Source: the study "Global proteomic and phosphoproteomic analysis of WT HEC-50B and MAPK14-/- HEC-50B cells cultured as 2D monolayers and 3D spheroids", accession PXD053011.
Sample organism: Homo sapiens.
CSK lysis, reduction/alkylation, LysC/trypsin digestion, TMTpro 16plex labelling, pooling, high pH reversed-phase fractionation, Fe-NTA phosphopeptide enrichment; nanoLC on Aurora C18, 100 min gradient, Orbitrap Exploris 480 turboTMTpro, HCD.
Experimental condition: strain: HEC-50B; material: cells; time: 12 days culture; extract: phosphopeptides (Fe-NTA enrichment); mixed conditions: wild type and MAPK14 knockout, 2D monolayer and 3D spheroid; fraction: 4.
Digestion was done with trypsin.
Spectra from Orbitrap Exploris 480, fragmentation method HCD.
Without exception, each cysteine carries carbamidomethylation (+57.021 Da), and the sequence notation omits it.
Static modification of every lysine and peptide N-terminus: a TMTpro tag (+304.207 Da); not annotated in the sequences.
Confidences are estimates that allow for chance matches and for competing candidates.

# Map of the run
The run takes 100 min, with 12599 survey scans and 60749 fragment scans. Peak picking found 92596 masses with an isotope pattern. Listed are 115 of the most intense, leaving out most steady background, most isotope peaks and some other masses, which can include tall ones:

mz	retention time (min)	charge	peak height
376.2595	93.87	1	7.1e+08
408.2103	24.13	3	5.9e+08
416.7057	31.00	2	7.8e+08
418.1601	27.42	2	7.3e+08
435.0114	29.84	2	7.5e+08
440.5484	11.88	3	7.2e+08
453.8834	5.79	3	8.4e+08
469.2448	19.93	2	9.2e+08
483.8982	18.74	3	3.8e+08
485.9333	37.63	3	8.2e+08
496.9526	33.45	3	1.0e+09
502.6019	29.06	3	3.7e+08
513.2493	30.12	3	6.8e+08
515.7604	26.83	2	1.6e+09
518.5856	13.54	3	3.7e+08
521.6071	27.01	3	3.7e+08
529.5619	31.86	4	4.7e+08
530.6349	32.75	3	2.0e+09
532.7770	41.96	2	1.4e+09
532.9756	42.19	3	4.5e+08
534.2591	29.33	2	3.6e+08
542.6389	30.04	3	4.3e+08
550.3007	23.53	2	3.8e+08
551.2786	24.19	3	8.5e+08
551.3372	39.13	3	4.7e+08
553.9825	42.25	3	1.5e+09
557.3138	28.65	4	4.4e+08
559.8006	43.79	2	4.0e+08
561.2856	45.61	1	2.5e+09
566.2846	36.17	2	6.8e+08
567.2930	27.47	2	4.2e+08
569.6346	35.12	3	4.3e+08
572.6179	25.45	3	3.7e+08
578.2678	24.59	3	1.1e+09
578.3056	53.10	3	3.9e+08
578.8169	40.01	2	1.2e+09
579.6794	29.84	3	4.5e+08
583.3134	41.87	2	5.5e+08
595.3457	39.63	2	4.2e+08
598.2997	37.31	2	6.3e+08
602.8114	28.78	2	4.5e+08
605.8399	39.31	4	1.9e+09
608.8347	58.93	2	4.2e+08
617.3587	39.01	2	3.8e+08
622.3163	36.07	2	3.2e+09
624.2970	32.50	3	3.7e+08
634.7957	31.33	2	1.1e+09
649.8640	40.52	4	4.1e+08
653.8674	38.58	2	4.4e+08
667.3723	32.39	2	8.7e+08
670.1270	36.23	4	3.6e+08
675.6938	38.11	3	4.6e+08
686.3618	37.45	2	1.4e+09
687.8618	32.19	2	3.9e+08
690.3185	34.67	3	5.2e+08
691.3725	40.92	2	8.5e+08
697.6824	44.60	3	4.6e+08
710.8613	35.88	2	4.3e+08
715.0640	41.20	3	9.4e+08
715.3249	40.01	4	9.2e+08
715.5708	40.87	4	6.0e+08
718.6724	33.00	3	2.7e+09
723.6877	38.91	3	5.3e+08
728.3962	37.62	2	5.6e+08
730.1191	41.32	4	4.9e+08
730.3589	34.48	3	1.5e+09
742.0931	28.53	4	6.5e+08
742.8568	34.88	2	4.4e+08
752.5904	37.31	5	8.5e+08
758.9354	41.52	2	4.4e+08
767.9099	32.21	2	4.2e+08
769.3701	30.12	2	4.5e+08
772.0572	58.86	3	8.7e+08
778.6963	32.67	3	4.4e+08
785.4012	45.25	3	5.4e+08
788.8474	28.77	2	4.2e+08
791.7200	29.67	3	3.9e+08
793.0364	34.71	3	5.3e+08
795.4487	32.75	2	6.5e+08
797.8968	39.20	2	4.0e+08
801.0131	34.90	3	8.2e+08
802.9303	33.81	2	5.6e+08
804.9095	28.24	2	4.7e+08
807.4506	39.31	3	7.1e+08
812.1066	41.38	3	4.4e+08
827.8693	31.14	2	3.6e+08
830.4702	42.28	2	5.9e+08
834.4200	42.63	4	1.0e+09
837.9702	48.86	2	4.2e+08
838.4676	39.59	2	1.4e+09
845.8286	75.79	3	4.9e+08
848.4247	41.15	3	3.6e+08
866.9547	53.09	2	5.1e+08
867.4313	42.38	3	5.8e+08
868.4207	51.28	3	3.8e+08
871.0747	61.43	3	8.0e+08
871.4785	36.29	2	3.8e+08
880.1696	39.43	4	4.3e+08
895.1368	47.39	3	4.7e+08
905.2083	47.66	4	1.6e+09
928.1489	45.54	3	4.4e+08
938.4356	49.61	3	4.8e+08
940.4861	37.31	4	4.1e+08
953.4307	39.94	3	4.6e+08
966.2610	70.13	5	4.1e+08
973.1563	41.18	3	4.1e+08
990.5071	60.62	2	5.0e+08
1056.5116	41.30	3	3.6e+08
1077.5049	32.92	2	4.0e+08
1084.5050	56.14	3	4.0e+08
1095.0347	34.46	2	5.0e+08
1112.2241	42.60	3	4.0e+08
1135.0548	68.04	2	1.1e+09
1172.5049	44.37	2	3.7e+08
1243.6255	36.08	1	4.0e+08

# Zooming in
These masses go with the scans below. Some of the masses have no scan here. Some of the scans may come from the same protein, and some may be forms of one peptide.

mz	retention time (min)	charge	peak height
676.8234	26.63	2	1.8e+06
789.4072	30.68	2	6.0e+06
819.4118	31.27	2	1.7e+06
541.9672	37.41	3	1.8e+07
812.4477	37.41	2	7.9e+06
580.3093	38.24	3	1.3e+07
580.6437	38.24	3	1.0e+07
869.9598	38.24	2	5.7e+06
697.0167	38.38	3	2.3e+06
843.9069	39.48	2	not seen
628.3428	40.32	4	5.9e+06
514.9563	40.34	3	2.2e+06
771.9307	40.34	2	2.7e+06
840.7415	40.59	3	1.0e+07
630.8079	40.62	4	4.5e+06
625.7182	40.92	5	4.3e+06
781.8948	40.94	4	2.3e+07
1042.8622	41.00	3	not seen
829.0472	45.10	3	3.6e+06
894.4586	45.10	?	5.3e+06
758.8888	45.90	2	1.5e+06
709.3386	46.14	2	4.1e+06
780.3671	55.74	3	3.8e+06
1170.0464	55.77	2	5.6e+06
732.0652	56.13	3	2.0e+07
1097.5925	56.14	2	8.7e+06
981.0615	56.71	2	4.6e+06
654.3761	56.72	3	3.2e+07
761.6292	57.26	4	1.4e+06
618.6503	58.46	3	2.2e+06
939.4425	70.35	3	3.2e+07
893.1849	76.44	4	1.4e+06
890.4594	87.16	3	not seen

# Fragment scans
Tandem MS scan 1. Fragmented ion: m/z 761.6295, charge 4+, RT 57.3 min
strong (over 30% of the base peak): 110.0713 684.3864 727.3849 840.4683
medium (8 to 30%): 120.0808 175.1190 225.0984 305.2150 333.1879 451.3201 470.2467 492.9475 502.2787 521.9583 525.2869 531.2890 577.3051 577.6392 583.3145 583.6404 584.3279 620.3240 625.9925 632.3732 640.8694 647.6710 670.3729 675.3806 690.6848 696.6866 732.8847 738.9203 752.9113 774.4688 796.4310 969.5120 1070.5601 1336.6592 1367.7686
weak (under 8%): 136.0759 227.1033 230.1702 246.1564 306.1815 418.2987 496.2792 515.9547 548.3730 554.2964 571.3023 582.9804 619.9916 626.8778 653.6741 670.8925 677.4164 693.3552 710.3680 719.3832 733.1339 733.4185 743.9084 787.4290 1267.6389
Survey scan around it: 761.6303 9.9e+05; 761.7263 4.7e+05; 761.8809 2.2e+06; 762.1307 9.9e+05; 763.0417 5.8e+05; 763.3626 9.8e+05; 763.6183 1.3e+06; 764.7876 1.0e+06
Top hit: LRPYFEGLSHSSS[Phospho]QTEIGSIHSAR
Match confidence: 70%
Could also be: LRPYFEGLSHSS[Phospho]SQTEIGSIHSAR, probability 20%; LRPYFEGLSHS[Phospho]SSQTEIGSIHSAR, probability 5%
The fragments leave the site open.
Source protein: Phosphofurin acidic cluster sorting protein 2 (PACS2, Q86VP3)
Fragment assignments (best match):
110.0713: imm H
120.0808: imm F
136.0759: imm Y
175.1190: y1+
225.0984: int(SH)
246.1564: y2+
305.2150: intact tag
333.1879: y3+
418.2987: b1+
470.2467: y4+
502.2787: b10+++
531.2890: b11+++
584.3279: b7++
640.8694: b8++
675.3806: b9-H2O++
684.3864: b9++
727.3849: y7+
743.9084: b10-H2O++
752.9113: b10++
787.4290: b11-H2O++
796.4310: b11++
840.4683: y8+
969.5120: y9+
1070.5601: y10+
1267.6389: y12-H3PO4+
1367.7686: b9+

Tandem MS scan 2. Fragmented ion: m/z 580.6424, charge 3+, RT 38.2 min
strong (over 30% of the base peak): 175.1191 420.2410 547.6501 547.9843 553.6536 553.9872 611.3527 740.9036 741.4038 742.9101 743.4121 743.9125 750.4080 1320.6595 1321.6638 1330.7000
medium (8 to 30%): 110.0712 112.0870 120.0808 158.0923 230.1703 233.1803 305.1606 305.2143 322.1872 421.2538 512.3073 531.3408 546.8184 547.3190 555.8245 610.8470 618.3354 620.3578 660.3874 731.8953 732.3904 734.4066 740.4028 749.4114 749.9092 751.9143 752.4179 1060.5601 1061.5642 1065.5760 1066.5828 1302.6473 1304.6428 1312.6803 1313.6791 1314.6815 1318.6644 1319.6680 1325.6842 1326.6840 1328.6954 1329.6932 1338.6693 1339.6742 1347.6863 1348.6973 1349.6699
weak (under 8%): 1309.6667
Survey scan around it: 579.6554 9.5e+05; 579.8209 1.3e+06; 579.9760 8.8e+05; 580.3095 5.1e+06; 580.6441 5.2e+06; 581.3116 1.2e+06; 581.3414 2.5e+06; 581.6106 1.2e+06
Top hit: DGKNS[Phospho]QVFR as its M+1 isotope
Match confidence: 99%
Could also be: -
Source protein: G-protein coupled receptor family C group 5 member C (GPRC5C, Q9NQ84)
Fragment assignments:
112.0870: imm R-NH3
120.0808: imm F
158.0923: y1-NH3+
175.1191: y1+
305.1606: y2-NH3+
305.2143: intact tag
322.1872: y2+
420.2410: b1+
421.2538: y3+
512.3073: b4++
546.8184: b5-H3PO4++
547.3190: b5-H3PO4++ M+1
547.6501: parent-H3PO4+++
547.9843: parent-H3PO4+++ M+1
610.8470: b6-H3PO4++
611.3527: y8-H3PO4++
618.3354: y5-H3PO4+
660.3874: b7-H3PO4++
1302.6473: y8-NH3+
1318.6644: b6+
1319.6680: y8+

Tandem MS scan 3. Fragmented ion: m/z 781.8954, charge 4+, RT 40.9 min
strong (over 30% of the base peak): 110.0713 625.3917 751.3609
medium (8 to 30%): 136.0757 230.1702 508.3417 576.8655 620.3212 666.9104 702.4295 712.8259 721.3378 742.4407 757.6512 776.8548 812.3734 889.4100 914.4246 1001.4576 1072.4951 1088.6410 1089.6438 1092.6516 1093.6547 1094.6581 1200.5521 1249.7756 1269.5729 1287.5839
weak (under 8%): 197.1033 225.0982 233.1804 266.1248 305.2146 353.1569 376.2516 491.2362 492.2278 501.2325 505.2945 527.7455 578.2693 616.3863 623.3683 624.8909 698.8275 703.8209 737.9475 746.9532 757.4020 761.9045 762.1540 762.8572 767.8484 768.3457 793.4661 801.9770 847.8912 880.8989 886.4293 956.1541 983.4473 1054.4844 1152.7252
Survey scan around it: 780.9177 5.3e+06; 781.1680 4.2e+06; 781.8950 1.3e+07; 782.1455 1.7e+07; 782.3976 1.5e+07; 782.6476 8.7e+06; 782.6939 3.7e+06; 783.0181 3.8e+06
Top hit: AEDMYSAQSHQAAT[Phospho]PPKDGK
Match confidence: 99%
Could also be: -
Source protein: G-protein coupled receptor family C group 5 member C (GPRC5C, Q9NQ84)
Fragment assignments:
110.0713: imm H
136.0757: imm Y
197.1033: int(SH-CO)
225.0982: int(SH)
266.1248: int(HQ)
305.2146: intact tag
353.1569: int(QSH)
376.2516: b1+
505.2945: b2+
508.3417: y2+
576.8655: y5++
616.3863: y6-H2O++
620.3212: b3+
623.3683: y3+
625.3917: y6++
666.9104: y7-H3PO4++
702.4295: y8-H3PO4++
703.8209: b10-H2O++
712.8259: b10++
737.9475: y9-H3PO4++
742.4407: int(PPKD)
751.3609: b4+
757.4020: parent-H3PO4++++
757.6512: parent-H3PO4++++ M+1
767.8484: b11-H2O++
768.3457: b11-NH3++
776.8548: b11++
801.9770: y10-H3PO4++
812.3734: b12++
847.8912: b13++
886.4293: a5+
889.4100: b14-H3PO4++
914.4246: b5+
983.4473: b6-H2O+
1001.4576: b6+
1054.4844: b7-H2O+
1072.4951: b7+
1152.7252: y5+
1200.5521: b8+
1249.7756: y6+
1269.5729: b9-H2O+
1287.5839: b9+

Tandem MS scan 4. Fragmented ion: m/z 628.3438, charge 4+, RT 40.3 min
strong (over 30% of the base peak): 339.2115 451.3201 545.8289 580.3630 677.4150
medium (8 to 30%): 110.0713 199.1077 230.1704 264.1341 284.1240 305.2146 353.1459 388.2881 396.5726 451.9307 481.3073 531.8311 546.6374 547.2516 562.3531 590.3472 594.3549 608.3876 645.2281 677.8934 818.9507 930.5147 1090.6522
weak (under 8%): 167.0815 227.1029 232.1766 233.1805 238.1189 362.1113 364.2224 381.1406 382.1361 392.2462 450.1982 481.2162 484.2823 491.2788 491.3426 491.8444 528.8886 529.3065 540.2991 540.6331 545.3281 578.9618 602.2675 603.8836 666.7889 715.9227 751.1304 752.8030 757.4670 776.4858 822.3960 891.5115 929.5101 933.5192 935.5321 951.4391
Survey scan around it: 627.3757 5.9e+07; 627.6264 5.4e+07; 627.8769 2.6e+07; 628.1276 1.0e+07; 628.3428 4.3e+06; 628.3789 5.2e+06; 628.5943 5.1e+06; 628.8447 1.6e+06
Top hit: SHKEPPS[Phospho]PADVPEK
Match confidence: 99%
Could also be: -
Source protein: Phosphofurin acidic cluster sorting protein 2 (PACS2, Q86VP3)
Fragment assignments:
110.0713: imm H
199.1077: int(EP-CO)
227.1029: int(EP)
284.1240: int(PAD)
305.2146: intact tag
339.2115: y3++
362.1113: int(PPS[Phospho])
364.2224: b4+++
392.2462: b1+
396.5726: b5+++
451.3201: y1+
481.3073: b3++
529.3065: b2+
545.8289: b4++
562.3531: y2-H2O+
578.9618: b10+++
580.3630: y2+
594.3549: b5++
645.2281: int(PPS[Phospho]PAD)
677.4150: y3+
776.4858: y4+
818.9507: b10-H3PO4++
891.5115: y5+
1090.6522: b4+

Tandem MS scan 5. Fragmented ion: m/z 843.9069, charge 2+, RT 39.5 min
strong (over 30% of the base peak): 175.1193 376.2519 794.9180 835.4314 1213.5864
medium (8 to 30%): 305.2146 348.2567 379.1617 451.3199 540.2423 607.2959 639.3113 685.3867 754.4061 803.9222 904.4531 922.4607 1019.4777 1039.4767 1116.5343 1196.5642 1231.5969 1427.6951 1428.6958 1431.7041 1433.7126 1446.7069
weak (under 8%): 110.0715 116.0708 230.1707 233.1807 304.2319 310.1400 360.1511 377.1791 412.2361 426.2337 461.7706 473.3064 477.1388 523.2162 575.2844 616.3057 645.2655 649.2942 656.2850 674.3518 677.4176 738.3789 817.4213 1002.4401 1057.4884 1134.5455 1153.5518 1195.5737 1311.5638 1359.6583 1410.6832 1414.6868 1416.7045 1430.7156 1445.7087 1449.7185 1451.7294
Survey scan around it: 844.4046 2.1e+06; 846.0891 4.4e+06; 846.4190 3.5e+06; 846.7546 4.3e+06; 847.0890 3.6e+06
Top hit: APPDS[Phospho]PVVYSDR
Match confidence: 99%
Could also be: -
Source protein: LIM and cysteine-rich domains protein 1 (LMCD1, Q9NZU5)
Fragment assignments:
175.1193: y1+
305.2146: intact tag
310.1400: int(PPD)
348.2567: a1+
360.1511: y3-NH3+
376.2519: b1+
377.1791: y3+
473.3064: b2+
477.1388: int(PPDS[Phospho])
523.2162: y4-NH3+
540.2423: y4+
607.2959: y11-H3PO4++
639.3113: y5+
656.2850: y11++
685.3867: b4+
738.3789: y6+
754.4061: b5-H3PO4+
794.9180: parent-H3PO4++
817.4213: y7-H2O+
835.4314: y7+
904.4531: y8-H3PO4+
1002.4401: y8+
1019.4777: y9-H3PO4+
1116.5343: y10-H3PO4+
1213.5864: y11-H3PO4+
1311.5638: y11+

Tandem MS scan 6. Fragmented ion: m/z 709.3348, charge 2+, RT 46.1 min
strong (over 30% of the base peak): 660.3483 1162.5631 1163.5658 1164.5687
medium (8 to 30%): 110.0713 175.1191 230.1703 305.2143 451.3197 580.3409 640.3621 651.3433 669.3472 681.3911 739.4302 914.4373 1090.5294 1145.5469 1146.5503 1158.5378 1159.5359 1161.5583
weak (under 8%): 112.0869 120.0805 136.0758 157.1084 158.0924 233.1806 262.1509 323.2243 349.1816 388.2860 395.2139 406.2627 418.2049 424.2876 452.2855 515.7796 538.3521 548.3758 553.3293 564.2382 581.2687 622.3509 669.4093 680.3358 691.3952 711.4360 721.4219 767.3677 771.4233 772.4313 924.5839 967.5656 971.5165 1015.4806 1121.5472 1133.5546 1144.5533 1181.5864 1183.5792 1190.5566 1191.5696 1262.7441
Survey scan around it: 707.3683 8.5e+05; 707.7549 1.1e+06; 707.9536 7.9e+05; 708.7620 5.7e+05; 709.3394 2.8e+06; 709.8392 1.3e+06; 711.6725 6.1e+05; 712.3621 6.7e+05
Top hit: TFSVYS[Phospho]SSR
Match confidence: 98%
Could also be: -
Source protein: Vacuolar protein sorting-associated protein 51 homolog (VPS51, Q9UID3)
Fragment assignments:
112.0869: imm R-NH3
120.0805: imm F
136.0758: imm Y
157.1084: y1-H2O+
158.0924: y1-NH3+
175.1191: y1+
262.1509: y2+
305.2143: intact tag
349.1816: y3+
406.2627: b1+
418.2049: y4-H3PO4+
553.3293: b2+
581.2687: y5-H3PO4+
622.3509: b3-H2O+
640.3621: b3+
660.3483: parent-H3PO4++
680.3358: y6-H3PO4+
711.4360: a4+
721.4219: b4-H2O+
739.4302: b4+
767.3677: y7-H3PO4+
914.4373: y8-H3PO4+
971.5165: b6-H3PO4+

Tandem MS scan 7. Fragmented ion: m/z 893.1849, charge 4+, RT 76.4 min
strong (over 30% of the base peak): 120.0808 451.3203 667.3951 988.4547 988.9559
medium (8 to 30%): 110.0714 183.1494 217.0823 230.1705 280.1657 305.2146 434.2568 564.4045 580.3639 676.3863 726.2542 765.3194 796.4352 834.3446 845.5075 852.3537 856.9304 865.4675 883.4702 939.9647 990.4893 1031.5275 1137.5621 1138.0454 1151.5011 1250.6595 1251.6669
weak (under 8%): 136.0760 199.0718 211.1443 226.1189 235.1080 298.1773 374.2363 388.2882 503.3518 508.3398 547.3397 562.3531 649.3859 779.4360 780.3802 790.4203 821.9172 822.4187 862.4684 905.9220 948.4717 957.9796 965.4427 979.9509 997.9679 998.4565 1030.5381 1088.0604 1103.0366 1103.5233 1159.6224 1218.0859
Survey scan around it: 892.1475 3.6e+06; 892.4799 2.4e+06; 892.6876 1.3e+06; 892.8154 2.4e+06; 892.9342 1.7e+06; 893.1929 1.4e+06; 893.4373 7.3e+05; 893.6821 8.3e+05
Top hit: no peptide assigned

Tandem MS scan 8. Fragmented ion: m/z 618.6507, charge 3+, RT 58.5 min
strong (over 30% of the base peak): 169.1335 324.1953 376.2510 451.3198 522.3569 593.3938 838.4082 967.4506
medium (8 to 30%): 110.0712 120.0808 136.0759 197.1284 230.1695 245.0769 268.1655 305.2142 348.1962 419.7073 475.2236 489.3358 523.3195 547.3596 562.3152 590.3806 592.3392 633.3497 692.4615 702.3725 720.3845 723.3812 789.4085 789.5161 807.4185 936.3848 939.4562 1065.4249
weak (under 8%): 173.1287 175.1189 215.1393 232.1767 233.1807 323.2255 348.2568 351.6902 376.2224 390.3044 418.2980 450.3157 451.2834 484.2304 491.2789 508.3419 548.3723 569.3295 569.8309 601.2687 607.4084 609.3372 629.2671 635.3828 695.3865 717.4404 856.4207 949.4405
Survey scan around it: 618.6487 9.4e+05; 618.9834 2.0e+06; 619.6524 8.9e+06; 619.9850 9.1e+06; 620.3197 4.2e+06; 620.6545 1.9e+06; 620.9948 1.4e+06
Top hit: AFS[Phospho]MDEPVAAK
Match confidence: 99%
Could also be: -
Source protein: G-protein coupled receptor family C group 5 member C (GPRC5C, Q9NQ84)
Fragment assignments:
120.0808: imm F
169.1335: int(PV-CO)
197.1284: int(PV)
245.0769: int(DE)
268.1655: int(PVA)
305.2142: intact tag
348.2568: a1+
376.2510: b1+
451.3198: y1+
522.3569: y2+
523.3195: b2+
592.3392: b3-H3PO4+
593.3938: y3+
692.4615: y4+
723.3812: b4-H3PO4+
789.5161: y5+
838.4082: b5-H3PO4+
936.3848: b5+
967.4506: b6-H3PO4+
1065.4249: b6+

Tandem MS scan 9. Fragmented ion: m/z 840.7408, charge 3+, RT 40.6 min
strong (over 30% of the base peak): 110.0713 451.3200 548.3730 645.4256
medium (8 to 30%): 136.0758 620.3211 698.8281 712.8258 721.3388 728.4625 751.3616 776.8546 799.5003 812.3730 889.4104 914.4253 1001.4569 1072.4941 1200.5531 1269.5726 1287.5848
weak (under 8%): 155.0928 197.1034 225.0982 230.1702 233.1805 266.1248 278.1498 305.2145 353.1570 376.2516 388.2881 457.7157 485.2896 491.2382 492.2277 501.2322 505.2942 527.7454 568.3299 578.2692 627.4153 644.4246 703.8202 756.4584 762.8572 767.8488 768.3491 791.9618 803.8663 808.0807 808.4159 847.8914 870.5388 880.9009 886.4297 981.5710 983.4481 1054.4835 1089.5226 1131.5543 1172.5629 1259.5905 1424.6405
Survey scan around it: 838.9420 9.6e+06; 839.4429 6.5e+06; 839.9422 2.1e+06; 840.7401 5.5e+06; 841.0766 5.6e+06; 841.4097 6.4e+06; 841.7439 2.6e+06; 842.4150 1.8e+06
Against scan 3, the neutral mass is about 604.35 Da lighter. Shared peaks include that scan's b6+, b7+, b8+, b9+, b10++, b11++, b12++ and b13++. Shifted by that mass: that scan's y5+ to 548.3730 (y2+ here), y6+ to 645.4256 (y3+ here).
Top hit: AEDMYSAQSHQAAT[Phospho]PPK
Match confidence: 99%
Could also be: -
Source protein: G-protein coupled receptor family C group 5 member C (GPRC5C, Q9NQ84)
Fragment assignments:
110.0713: imm H
136.0758: imm Y
197.1034: int(SH-CO)
225.0982: int(SH)
266.1248: int(HQ)
305.2145: intact tag
353.1570: int(QSH)
376.2516: b1+
451.3200: y1+
505.2942: b2+
548.3730: y2+
568.3299: y8-H3PO4++
620.3211: b3+
627.4153: y3-H2O+
645.4256: y3+
703.8202: b10-H2O++
712.8258: b10++
728.4625: y4-H3PO4+
751.3616: b4+
767.8488: b11-H2O++
768.3491: b11-NH3++
776.8546: b11++
799.5003: y5-H3PO4+
803.8663: b12-NH3++
808.0807: parent-H3PO4+++
808.4159: parent-H3PO4+++ M+1
812.3730: b12++
847.8914: b13++
870.5388: y6-H3PO4+
886.4297: a5+
889.4104: b14-H3PO4++
914.4253: b5+
983.4481: b6-H2O+
1001.4569: b6+
1054.4835: b7-H2O+
1072.4941: b7+
1172.5629: a8+
1200.5531: b8+
1259.5905: a9+
1269.5726: b9-H2O+
1287.5848: b9+
1424.6405: b10+

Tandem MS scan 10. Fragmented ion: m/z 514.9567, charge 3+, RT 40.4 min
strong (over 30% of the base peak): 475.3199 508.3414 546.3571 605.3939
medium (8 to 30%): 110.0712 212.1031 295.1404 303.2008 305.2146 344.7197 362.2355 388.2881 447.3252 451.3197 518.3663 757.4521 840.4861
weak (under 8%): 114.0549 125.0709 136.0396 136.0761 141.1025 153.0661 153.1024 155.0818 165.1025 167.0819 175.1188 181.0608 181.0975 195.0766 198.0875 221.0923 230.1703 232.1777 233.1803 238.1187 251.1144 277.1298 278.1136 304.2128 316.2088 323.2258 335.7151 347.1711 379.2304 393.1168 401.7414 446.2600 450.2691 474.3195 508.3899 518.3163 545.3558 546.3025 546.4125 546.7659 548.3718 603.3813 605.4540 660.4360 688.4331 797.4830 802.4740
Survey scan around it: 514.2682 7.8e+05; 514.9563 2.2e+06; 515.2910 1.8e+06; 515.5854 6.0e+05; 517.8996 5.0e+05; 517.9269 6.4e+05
Top hit: GLAPNT[Phospho]PGK
Match confidence: 99%
Could also be: -
Source protein: Protein regulator of cytokinesis 1 (PRC1, O43663)
Fragment assignments:
155.0818: int(PG)
212.1031: int(PN)
303.2008: y3++
305.2146: intact tag
344.7197: y4-H3PO4++
362.2355: b1+
393.1168: int(PNT[Phospho])
401.7414: y5-H3PO4++
447.3252: a2+
450.2691: y6-H3PO4++
451.3197: y1+
475.3199: b2+
508.3414: y2+
518.3663: a3+
546.3571: b3+
605.3939: y3+
688.4331: y4-H3PO4+
757.4521: b5+
802.4740: y5-H3PO4+
840.4861: b6-H3PO4+

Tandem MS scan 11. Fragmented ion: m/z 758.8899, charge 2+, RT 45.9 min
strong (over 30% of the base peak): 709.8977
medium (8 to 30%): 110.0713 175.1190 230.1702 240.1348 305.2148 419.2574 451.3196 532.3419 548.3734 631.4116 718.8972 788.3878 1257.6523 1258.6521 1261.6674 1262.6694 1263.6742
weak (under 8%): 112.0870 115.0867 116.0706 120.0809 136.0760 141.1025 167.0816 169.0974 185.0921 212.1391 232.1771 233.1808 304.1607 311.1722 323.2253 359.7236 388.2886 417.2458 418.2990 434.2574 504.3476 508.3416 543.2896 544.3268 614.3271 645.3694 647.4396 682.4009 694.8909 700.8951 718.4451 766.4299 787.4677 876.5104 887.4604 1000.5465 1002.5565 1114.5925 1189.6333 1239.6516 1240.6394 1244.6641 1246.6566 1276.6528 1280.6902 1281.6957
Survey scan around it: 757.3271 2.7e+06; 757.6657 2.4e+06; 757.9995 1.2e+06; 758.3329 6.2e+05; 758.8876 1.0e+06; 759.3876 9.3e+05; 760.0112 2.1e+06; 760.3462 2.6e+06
Top hit: NIVSSAGS[Phospho]LER
Match confidence: 98%
Could also be: -
Source protein: Dedicator of cytokinesis protein 7 (DOCK7, Q96N67)
Fragment assignments:
112.0870: imm R-NH3
175.1190: y1+
304.1607: y2+
305.2148: intact tag
417.2458: y3+
419.2574: b1+
504.3476: a2+
532.3419: b2+
543.2896: y5-H3PO4+
614.3271: y6-H3PO4+
631.4116: b3+
709.8977: parent-H3PO4++
718.4451: b4+
787.4677: b5-H2O+
788.3878: y8-H3PO4+
876.5104: b6+
887.4604: y9-H3PO4+
1000.5465: y10-H3PO4+
1002.5565: b8-H3PO4+

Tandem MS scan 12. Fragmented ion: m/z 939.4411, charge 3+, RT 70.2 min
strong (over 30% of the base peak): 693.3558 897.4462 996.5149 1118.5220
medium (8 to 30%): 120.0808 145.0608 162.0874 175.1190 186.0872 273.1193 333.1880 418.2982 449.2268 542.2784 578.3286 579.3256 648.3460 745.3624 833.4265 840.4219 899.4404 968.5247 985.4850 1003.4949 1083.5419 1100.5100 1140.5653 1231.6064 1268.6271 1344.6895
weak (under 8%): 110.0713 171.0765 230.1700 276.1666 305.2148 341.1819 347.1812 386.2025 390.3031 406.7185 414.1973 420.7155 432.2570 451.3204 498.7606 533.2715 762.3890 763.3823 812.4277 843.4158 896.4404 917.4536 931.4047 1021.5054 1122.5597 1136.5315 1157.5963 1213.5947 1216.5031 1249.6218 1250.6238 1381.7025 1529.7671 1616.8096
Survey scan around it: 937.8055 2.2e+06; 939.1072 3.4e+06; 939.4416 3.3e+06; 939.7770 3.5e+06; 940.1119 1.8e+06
Top hit: ICDFGTACDIQTHMT[Phospho]NNK as its M+2 isotope
Match confidence: 45%
Could also be: ICDFGTACDIQT[Phospho]HMTNNK as its M+2 isotope, probability 25%; other, probability 30%
The fragments leave the site open.
Source protein: Mitogen-activated protein kinase kinase kinase 7 (MAP3K7, O43318), if the peptide is right
Fragment assignments (best match):
110.0713: imm H
120.0808: imm F
305.2148: intact tag
390.3031: a1+
418.2982: b1+
451.3204: y1+
578.3286: b2+
693.3558: b3+
812.4277: a4+
840.4219: b4+
897.4462: b5+

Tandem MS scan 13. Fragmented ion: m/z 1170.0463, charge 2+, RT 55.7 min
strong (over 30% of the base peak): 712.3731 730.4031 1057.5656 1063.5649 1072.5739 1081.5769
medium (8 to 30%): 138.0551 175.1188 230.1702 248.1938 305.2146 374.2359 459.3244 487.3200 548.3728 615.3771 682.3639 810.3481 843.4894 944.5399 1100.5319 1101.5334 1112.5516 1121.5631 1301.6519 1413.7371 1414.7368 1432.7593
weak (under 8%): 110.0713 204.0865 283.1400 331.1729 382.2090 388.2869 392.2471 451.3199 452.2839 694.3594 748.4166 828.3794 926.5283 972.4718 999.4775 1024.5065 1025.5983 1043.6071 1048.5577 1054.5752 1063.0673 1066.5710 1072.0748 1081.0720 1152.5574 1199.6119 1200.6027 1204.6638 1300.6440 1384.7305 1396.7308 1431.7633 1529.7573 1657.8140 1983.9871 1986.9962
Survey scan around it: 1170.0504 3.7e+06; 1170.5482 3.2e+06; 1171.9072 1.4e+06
Top hit: S[Phospho]IQDLTVTGTEPGQVS[Phospho]SR
Match confidence: 85%
Could also be: S[Phospho]IQDLTVTGTEPGQVSS[Phospho]R, probability 10%
The fragments leave the site open.
Source protein: Mitogen-activated protein kinase kinase kinase 7 (MAP3K7, O43318)
Fragment assignments (best match):
175.1188: y1+
283.1400: int(PGQ)
305.2146: intact tag
331.1729: y3-H3PO4+
382.2090: int(PGQV)
487.3200: b2-H3PO4+
615.3771: b3-H3PO4+
712.3731: y7-H3PO4+
730.4031: b4-H3PO4+
810.3481: y7+
828.3794: b4+
843.4894: b5-H3PO4+
944.5399: b6-H3PO4+
999.4775: y10-H3PO4+
1024.5065: b6-H2O+
1043.6071: b7-H3PO4+
1100.5319: y11-H3PO4+
1101.5334: y11-H3PO4+ M+1
1199.6119: y12-H3PO4+
1300.6440: y13-H3PO4+
1301.6519: y13-H3PO4+ M+1
1413.7371: y14-H3PO4+
1414.7368: y14-H3PO4+ M+1
1431.7633: b11-H3PO4+
1432.7593: b11-H3PO4+ M+1
1529.7573: b11+

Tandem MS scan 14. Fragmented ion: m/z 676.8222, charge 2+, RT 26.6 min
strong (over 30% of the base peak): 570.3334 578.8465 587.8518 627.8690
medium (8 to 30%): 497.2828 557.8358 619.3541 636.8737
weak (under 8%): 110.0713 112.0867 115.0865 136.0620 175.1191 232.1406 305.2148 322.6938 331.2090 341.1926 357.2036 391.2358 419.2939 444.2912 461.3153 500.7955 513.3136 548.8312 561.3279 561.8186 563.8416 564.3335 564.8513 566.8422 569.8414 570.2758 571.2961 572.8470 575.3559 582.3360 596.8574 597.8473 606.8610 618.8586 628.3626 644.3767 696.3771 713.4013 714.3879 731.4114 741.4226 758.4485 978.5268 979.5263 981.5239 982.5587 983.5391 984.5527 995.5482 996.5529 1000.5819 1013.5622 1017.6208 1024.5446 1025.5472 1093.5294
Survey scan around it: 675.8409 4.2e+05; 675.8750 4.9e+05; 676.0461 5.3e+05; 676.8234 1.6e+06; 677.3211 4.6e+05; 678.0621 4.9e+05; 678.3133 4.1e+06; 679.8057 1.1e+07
Top hit: RNS[Phospho]S[Phospho]IVGR
Match confidence: 90%
Could also be: -
Source protein: Dedicator of cytokinesis protein 7 (DOCK7, Q96N67)
Fragment assignments:
112.0867: imm R-NH3
175.1191: y1+
232.1406: y2+
305.2148: intact tag
331.2090: y3+
444.2912: y4+
461.3153: b1+
513.3136: y5-H3PO4+
575.3559: b2+
644.3767: b3-H3PO4+

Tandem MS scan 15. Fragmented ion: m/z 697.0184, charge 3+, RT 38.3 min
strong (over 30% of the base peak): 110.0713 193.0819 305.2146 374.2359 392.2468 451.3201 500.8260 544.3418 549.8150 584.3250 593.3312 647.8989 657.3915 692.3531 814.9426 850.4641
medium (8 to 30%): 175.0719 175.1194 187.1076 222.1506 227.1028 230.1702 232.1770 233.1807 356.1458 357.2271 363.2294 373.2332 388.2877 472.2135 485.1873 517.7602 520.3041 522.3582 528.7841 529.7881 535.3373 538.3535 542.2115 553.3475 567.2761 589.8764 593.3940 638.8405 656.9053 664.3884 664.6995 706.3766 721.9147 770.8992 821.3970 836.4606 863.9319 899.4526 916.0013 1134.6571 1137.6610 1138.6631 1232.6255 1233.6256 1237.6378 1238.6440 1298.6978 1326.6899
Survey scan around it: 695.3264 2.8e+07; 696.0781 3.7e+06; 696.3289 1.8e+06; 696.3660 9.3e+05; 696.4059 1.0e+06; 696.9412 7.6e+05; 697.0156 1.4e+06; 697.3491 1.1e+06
Top hit: S[Phospho]PPKSPEEEGAVSS
Match confidence: 99%
Could also be: -
Source protein: Serine/arginine-rich splicing factor 2 (SRSF2, Q01130)
Fragment assignments:
175.0719: y2-H2O+
193.0819: y2+
305.2146: intact tag
356.1458: int(PEE)
472.2135: b1+
485.1873: int(PEEE)
500.8260: b4-H3PO4++
542.2115: int(PEEEG)
544.3418: b5-H3PO4++
549.8150: b4++
584.3250: b5-H2O++
593.3312: b5++
657.3915: b7-H3PO4++
706.3766: b7++
721.9147: b8-H3PO4++
770.8992: b8++
814.9426: b10-H3PO4++
850.4641: b11-H3PO4++
863.9319: b10++
899.4526: b11++

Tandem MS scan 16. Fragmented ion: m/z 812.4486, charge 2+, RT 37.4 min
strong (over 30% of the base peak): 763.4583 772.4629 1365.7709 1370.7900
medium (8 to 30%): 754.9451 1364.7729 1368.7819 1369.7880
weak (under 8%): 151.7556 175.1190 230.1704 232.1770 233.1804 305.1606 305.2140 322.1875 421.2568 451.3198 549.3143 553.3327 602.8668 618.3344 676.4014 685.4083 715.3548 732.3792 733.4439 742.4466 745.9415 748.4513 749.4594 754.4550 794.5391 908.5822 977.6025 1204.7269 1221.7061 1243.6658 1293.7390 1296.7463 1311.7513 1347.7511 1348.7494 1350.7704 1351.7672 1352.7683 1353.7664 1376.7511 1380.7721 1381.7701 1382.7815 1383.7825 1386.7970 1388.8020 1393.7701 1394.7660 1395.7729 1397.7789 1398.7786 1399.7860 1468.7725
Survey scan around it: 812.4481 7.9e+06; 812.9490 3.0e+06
Top hit: GKNS[Phospho]QVFR
Match confidence: 95%
Could also be: -
Source protein: G-protein coupled receptor family C group 5 member C (GPRC5C, Q9NQ84)
Fragment assignments:
175.1190: y1+
305.1606: y2-NH3+
305.2140: intact tag
322.1875: y2+
421.2568: y3+
549.3143: y4+
553.3327: b5-H3PO4++
602.8668: b6-H3PO4++
618.3344: y5-H3PO4+
676.4014: b7-H3PO4++
732.3792: y6-H3PO4+
763.4583: parent-H3PO4++
794.5391: b2+
908.5822: b3+
977.6025: b4-H3PO4+
1204.7269: b6-H3PO4+

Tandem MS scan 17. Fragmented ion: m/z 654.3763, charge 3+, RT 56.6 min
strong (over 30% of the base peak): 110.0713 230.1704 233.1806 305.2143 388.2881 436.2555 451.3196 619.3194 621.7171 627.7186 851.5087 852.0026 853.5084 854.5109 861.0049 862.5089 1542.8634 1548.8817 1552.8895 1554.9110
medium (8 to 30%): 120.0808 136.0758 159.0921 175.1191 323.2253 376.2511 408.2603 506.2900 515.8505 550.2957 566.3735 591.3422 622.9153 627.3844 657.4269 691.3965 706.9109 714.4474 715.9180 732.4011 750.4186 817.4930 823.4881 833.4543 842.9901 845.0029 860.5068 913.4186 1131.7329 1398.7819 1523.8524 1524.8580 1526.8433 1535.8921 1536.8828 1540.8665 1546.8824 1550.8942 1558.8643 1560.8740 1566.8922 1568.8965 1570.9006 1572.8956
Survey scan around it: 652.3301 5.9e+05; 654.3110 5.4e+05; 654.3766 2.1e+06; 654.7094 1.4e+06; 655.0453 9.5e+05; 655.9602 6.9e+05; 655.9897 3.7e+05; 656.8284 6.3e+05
Top hit: MNS[Phospho]LTFKK
Match confidence: 99%
Could also be: -
Source protein: Dedicator of cytokinesis protein 7 (DOCK7, Q96N67)
Fragment assignments:
120.0808: imm F
305.2143: intact tag
408.2603: a1+
436.2555: b1+
451.3196: y1+
515.8505: y3++
550.2957: b2+
566.3735: y4++
619.3194: b3-H3PO4+
621.7171: parent-H3PO4+++
622.9153: y5++
657.4269: y6-H3PO4++
706.9109: b7-H3PO4++
714.4474: y7-H3PO4++
732.4011: b4-H3PO4+
833.4543: b5-H3PO4+
913.4186: b5-H2O+
1131.7329: y4+

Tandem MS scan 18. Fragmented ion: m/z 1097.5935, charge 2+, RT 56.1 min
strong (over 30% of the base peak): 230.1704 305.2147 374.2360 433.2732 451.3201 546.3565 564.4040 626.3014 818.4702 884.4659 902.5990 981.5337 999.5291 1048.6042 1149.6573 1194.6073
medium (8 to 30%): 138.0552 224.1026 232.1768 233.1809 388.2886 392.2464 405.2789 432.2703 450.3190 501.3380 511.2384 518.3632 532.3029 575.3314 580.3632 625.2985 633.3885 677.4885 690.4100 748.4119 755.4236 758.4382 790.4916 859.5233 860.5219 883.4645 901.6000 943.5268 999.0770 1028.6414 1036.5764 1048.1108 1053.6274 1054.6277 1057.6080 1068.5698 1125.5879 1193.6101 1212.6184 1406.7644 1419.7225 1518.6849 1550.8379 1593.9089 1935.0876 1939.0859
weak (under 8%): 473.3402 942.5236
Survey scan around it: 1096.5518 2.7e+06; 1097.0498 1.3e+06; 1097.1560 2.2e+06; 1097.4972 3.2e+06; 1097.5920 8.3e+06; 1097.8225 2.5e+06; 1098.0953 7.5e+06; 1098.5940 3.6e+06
Top hit: QISGQYSGS[Phospho]PQLLK
Match confidence: 99%
Could also be: -
Source protein: Dedicator of cytokinesis protein 7 (DOCK7, Q96N67)
Fragment assignments:
305.2147: intact tag
405.2789: a1+
433.2732: b1+
451.3201: y1+
518.3632: a2+
546.3565: b2+
564.4040: y2+
633.3885: b3+
677.4885: y3+
690.4100: b4+
818.4702: b5+
902.5990: y5+
981.5337: b6+
1028.6414: y7-H3PO4+
1048.6042: parent-H3PO4++
1068.5698: b7+
1125.5879: b8+
1194.6073: b9-H3PO4+
1419.7225: b11-H3PO4+
1550.8379: y12-H3PO4+

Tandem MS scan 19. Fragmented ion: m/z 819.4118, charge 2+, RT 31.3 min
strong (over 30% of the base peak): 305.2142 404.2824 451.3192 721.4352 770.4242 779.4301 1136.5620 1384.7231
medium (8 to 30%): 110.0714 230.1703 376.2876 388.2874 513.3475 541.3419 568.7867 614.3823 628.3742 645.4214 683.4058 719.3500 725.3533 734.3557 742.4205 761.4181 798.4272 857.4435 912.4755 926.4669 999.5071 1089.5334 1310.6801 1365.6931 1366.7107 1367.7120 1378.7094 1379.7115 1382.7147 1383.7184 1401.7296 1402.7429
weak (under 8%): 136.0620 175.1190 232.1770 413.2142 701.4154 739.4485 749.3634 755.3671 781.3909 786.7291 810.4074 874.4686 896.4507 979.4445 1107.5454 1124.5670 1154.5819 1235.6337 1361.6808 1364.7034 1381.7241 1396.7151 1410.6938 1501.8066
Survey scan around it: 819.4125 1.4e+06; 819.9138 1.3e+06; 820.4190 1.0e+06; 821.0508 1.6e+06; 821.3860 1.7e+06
Top hit: VHSNDS[Phospho]YK
Match confidence: 99%
Could also be: -
Source protein: WD repeat-containing protein 89 (WDR89, Q96FK6)
Fragment assignments:
110.0714: imm H
305.2142: intact tag
376.2876: a1+
404.2824: b1+
451.3192: y1+
513.3475: a2+
541.3419: b2+
568.7867: y7-H3PO4++
614.3823: y2+
628.3742: b3+
683.4058: y3-H3PO4+
742.4205: b4+
770.4242: parent-H3PO4++
798.4272: y4-H3PO4+
810.4074: parent-H2O++
857.4435: b5+
912.4755: y5-H3PO4+
926.4669: b6-H3PO4+
999.5071: y6-H3PO4+
1089.5334: b7-H3PO4+
1136.5620: y7-H3PO4+

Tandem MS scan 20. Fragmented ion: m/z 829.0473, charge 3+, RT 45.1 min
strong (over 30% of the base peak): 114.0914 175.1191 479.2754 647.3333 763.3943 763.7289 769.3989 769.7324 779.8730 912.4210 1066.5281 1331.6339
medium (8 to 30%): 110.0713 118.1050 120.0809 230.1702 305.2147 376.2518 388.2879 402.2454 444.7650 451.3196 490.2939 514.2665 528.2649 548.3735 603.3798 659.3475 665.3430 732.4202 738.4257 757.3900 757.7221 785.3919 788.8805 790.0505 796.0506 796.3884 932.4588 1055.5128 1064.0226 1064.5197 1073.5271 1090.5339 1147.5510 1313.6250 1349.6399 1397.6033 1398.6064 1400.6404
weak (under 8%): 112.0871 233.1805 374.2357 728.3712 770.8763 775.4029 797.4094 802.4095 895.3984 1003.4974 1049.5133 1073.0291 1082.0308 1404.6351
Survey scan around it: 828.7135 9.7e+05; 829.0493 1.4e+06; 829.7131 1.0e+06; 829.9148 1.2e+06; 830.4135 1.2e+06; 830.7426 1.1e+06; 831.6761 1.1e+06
Top hit: GQLERS[Phospho]PSGSAFGS[Phospho]QENLR as its M+1 isotope
Match confidence: 90%
Could also be: -
Source protein: a variant or close relative of Dedicator of cytokinesis protein 7 (DOCK7, Q96N67)
Fragment assignments:
112.0871: imm R-NH3
120.0809: imm F
175.1191: y1+
305.2147: intact tag
402.2454: y3+
444.7650: b5++
479.2754: b6-H3PO4++
490.2939: b2+
514.2665: y4-NH3+
528.2649: b6++
603.3798: b3+
659.3475: y5+
728.3712: y6-H3PO4+
732.4202: b4+
785.3919: y7-H3PO4+
796.0506: parent-H3PO4+++
796.3884: parent-H3PO4+++ M+1
932.4588: y8-H3PO4+
1003.4974: y9-H3PO4+
1055.5128: b6+
1090.5339: y10-H3PO4+
1147.5510: y11-H3PO4+
1331.6339: y13-H3PO4+

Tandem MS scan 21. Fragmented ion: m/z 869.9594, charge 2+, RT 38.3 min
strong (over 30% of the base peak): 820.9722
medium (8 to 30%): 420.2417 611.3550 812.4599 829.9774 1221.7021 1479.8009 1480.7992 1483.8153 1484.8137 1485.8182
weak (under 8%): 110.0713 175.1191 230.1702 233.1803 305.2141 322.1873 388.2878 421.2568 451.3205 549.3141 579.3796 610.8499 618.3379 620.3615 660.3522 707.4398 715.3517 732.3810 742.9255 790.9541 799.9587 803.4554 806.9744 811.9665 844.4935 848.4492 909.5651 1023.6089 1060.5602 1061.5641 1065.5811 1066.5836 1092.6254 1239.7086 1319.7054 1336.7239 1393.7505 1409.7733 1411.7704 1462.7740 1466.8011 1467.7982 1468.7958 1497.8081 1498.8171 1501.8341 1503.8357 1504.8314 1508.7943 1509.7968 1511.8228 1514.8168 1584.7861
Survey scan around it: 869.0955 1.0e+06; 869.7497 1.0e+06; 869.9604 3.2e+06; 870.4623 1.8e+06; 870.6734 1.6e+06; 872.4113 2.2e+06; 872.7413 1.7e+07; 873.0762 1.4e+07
Against scan 16, this peptide measures about 115.02 Da heavier. Shared peaks include scan 16's y1+, y2+, y3+ and y4+. Moved by the same mass: that scan's b2+ to 909.5651 (b3+ here), b3+ to 1023.6089 (b4+ here).
Top hit: DGKNS[Phospho]QVFR
Match confidence: 99%
Could also be: -
Source protein: G-protein coupled receptor family C group 5 member C (GPRC5C, Q9NQ84)
Fragment assignments:
175.1191: y1+
305.2141: intact tag
322.1873: y2+
420.2417: b1+
421.2568: y3+
549.3141: y4+
610.8499: b6-H3PO4++
611.3550: y8-H3PO4++
618.3379: y5-H3PO4+
732.3810: y6-H3PO4+
820.9722: parent-H3PO4++
909.5651: b3+
1023.6089: b4+
1092.6254: b5-H3PO4+
1221.7021: y8-H3PO4+

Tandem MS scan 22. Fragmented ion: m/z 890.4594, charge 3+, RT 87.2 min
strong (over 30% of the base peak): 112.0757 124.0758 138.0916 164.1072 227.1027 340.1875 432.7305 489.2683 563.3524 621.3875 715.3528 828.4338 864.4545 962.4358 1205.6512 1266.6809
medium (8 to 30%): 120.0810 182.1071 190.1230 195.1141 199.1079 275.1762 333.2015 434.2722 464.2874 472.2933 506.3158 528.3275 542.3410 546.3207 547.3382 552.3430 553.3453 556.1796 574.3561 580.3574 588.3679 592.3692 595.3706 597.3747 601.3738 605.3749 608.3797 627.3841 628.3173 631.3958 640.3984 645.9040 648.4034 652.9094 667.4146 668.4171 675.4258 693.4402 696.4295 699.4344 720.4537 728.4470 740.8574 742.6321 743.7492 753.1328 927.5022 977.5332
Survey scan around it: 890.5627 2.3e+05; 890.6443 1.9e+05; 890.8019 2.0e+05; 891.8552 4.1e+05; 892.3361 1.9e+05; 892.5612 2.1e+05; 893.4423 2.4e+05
Top hit: TAS[Phospho]FGNILDVPEIVISGNGQPR as its M+1 isotope
Match confidence: 75%
Could also be: T[Phospho]ASFGNILDVPEIVISGNGQPR as its M+1 isotope, probability 10%
The fragments leave the site open.
Source protein: Mitogen-activated protein kinase kinase kinase 7 (MAP3K7, O43318)
Fragment assignments (best match):
120.0810: imm F
340.1875: int(PEI)
546.3207: b3-H3PO4+
552.3430: int(PEIVI)
553.3453: int(PEIVI) M+1
628.3173: y6+
715.3528: y7+
828.4338: y8+
864.4545: b6-H3PO4+
927.5022: y9+
962.4358: b6+
977.5332: b7-H3PO4+
1205.6512: b9-H3PO4+
1266.6809: y12+

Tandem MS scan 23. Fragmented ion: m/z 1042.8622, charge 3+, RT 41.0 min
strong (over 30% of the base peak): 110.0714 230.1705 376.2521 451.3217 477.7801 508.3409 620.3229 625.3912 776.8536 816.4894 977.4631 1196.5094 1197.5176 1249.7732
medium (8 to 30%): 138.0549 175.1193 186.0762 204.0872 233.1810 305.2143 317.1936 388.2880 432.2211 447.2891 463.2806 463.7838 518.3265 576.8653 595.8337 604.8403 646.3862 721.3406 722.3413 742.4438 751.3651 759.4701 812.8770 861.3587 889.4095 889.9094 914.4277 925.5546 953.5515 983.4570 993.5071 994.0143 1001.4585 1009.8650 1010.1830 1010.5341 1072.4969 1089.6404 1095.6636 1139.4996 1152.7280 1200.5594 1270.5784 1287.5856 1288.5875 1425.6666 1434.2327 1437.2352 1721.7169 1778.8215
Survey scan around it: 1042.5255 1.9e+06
Top hit: AEDMYSAQSHQAAT[Phospho]PPKDGK as its M+2 isotope
Match confidence: 99%
Could also be: -
Source protein: G-protein coupled receptor family C group 5 member C (GPRC5C, Q9NQ84)
Fragment assignments:
110.0714: imm H
305.2143: intact tag
376.2521: b1+
451.3217: y1+
508.3409: y2+
576.8653: y5++
620.3229: b3+
625.3912: y6++
742.4438: int(PPKD)
751.3651: b4+
776.8536: b11++
889.4095: b14-H3PO4++
889.9094: b14-H3PO4++ M+1
914.4277: b5+
983.4570: b6-H2O+
1001.4585: b6+
1072.4969: b7+
1152.7280: y5+
1200.5594: b8+
1249.7732: y6+
1287.5856: b9+
1288.5875: b9+ M+1

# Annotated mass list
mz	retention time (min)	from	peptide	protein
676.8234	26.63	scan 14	RNS[Phospho]S[Phospho]IVGR	DOCK7
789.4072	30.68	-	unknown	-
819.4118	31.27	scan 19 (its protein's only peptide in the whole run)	VHSNDS[Phospho]YK	WDR89 (rests on one peptide)
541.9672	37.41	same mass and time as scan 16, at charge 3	GKNS[Phospho]QVFR	GPRC5C
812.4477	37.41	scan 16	GKNS[Phospho]QVFR	GPRC5C
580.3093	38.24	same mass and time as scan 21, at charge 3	DGKNS[Phospho]QVFR	GPRC5C
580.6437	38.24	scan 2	DGKNS[Phospho]QVFR as its M+1 isotope	GPRC5C
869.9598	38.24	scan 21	DGKNS[Phospho]QVFR	GPRC5C
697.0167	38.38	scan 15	S[Phospho]PPKSPEEEGAVSS	SRSF2
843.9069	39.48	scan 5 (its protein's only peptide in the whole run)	APPDS[Phospho]PVVYSDR	LMCD1 (rests on one peptide)
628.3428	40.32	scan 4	SHKEPPS[Phospho]PADVPEK	PACS2
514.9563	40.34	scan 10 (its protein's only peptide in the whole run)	GLAPNT[Phospho]PGK	PRC1 (rests on one peptide)
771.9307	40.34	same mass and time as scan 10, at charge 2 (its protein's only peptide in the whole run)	GLAPNT[Phospho]PGK	PRC1 (rests on one peptide)
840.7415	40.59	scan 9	AEDMYSAQSHQAAT[Phospho]PPK	GPRC5C
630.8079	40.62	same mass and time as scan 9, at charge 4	AEDMYSAQSHQAAT[Phospho]PPK	GPRC5C
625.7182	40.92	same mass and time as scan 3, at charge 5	AEDMYSAQSHQAAT[Phospho]PPKDGK	GPRC5C
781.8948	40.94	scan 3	AEDMYSAQSHQAAT[Phospho]PPKDGK	GPRC5C
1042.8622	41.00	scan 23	AEDMYSAQSHQAAT[Phospho]PPKDGK as its M+2 isotope	GPRC5C
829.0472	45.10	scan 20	GQLERS[Phospho]PSGSAFGS[Phospho]QENLR as its M+1 isotope	a variant or close relative of DOCK7
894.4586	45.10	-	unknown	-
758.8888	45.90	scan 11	NIVSSAGS[Phospho]LER	DOCK7
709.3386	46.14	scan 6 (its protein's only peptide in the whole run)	TFSVYS[Phospho]SSR	VPS51 (rests on one peptide)
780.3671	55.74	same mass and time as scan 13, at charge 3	S[Phospho]IQDLTVTGTEPGQVS[Phospho]SR (site uncertain)	MAP3K7
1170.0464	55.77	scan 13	S[Phospho]IQDLTVTGTEPGQVS[Phospho]SR (site uncertain)	MAP3K7
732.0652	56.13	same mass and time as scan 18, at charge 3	QISGQYSGS[Phospho]PQLLK	DOCK7
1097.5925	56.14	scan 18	QISGQYSGS[Phospho]PQLLK	DOCK7
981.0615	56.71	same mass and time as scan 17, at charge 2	MNS[Phospho]LTFKK	DOCK7
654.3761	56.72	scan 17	MNS[Phospho]LTFKK	DOCK7
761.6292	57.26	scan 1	LRPYFEGLSHSSS[Phospho]QTEIGSIHSAR (site uncertain)	PACS2
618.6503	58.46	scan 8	AFS[Phospho]MDEPVAAK	GPRC5C
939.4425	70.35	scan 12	ICDFGTACDIQTHMT[Phospho]NNK as its M+2 isotope (only a guess)	MAP3K7, if the peptide is right
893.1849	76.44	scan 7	unknown	-
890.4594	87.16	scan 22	TAS[Phospho]FGNILDVPEIVISGNGQPR as its M+1 isotope (site uncertain)	MAP3K7

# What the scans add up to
- Scans 1 and 4: 2 peptides of Phosphofurin acidic cluster sorting protein 2 (PACS2, Q86VP3). These scans cover residues 319-356 of its 889 residues.
- Scans 2, 3, 8, 9, 16, 21 and 23: 5 peptides of G-protein coupled receptor family C group 5 member C (GPRC5C, Q9NQ84). These scans cover residues 342-352 and 410-435 of its 441 residues.
- Scans 11, 14, 17, 18 and 20: 5 peptides of Dedicator of cytokinesis protein 7 (DOCK7, Q96N67) or of its close relatives.
- Scans 13 and 22: 2 peptides of Mitogen-activated protein kinase kinase kinase 7 (MAP3K7, O43318). These scans cover residues 415-436 and 439-456 of its 606 residues. Scan 12 may belong here too.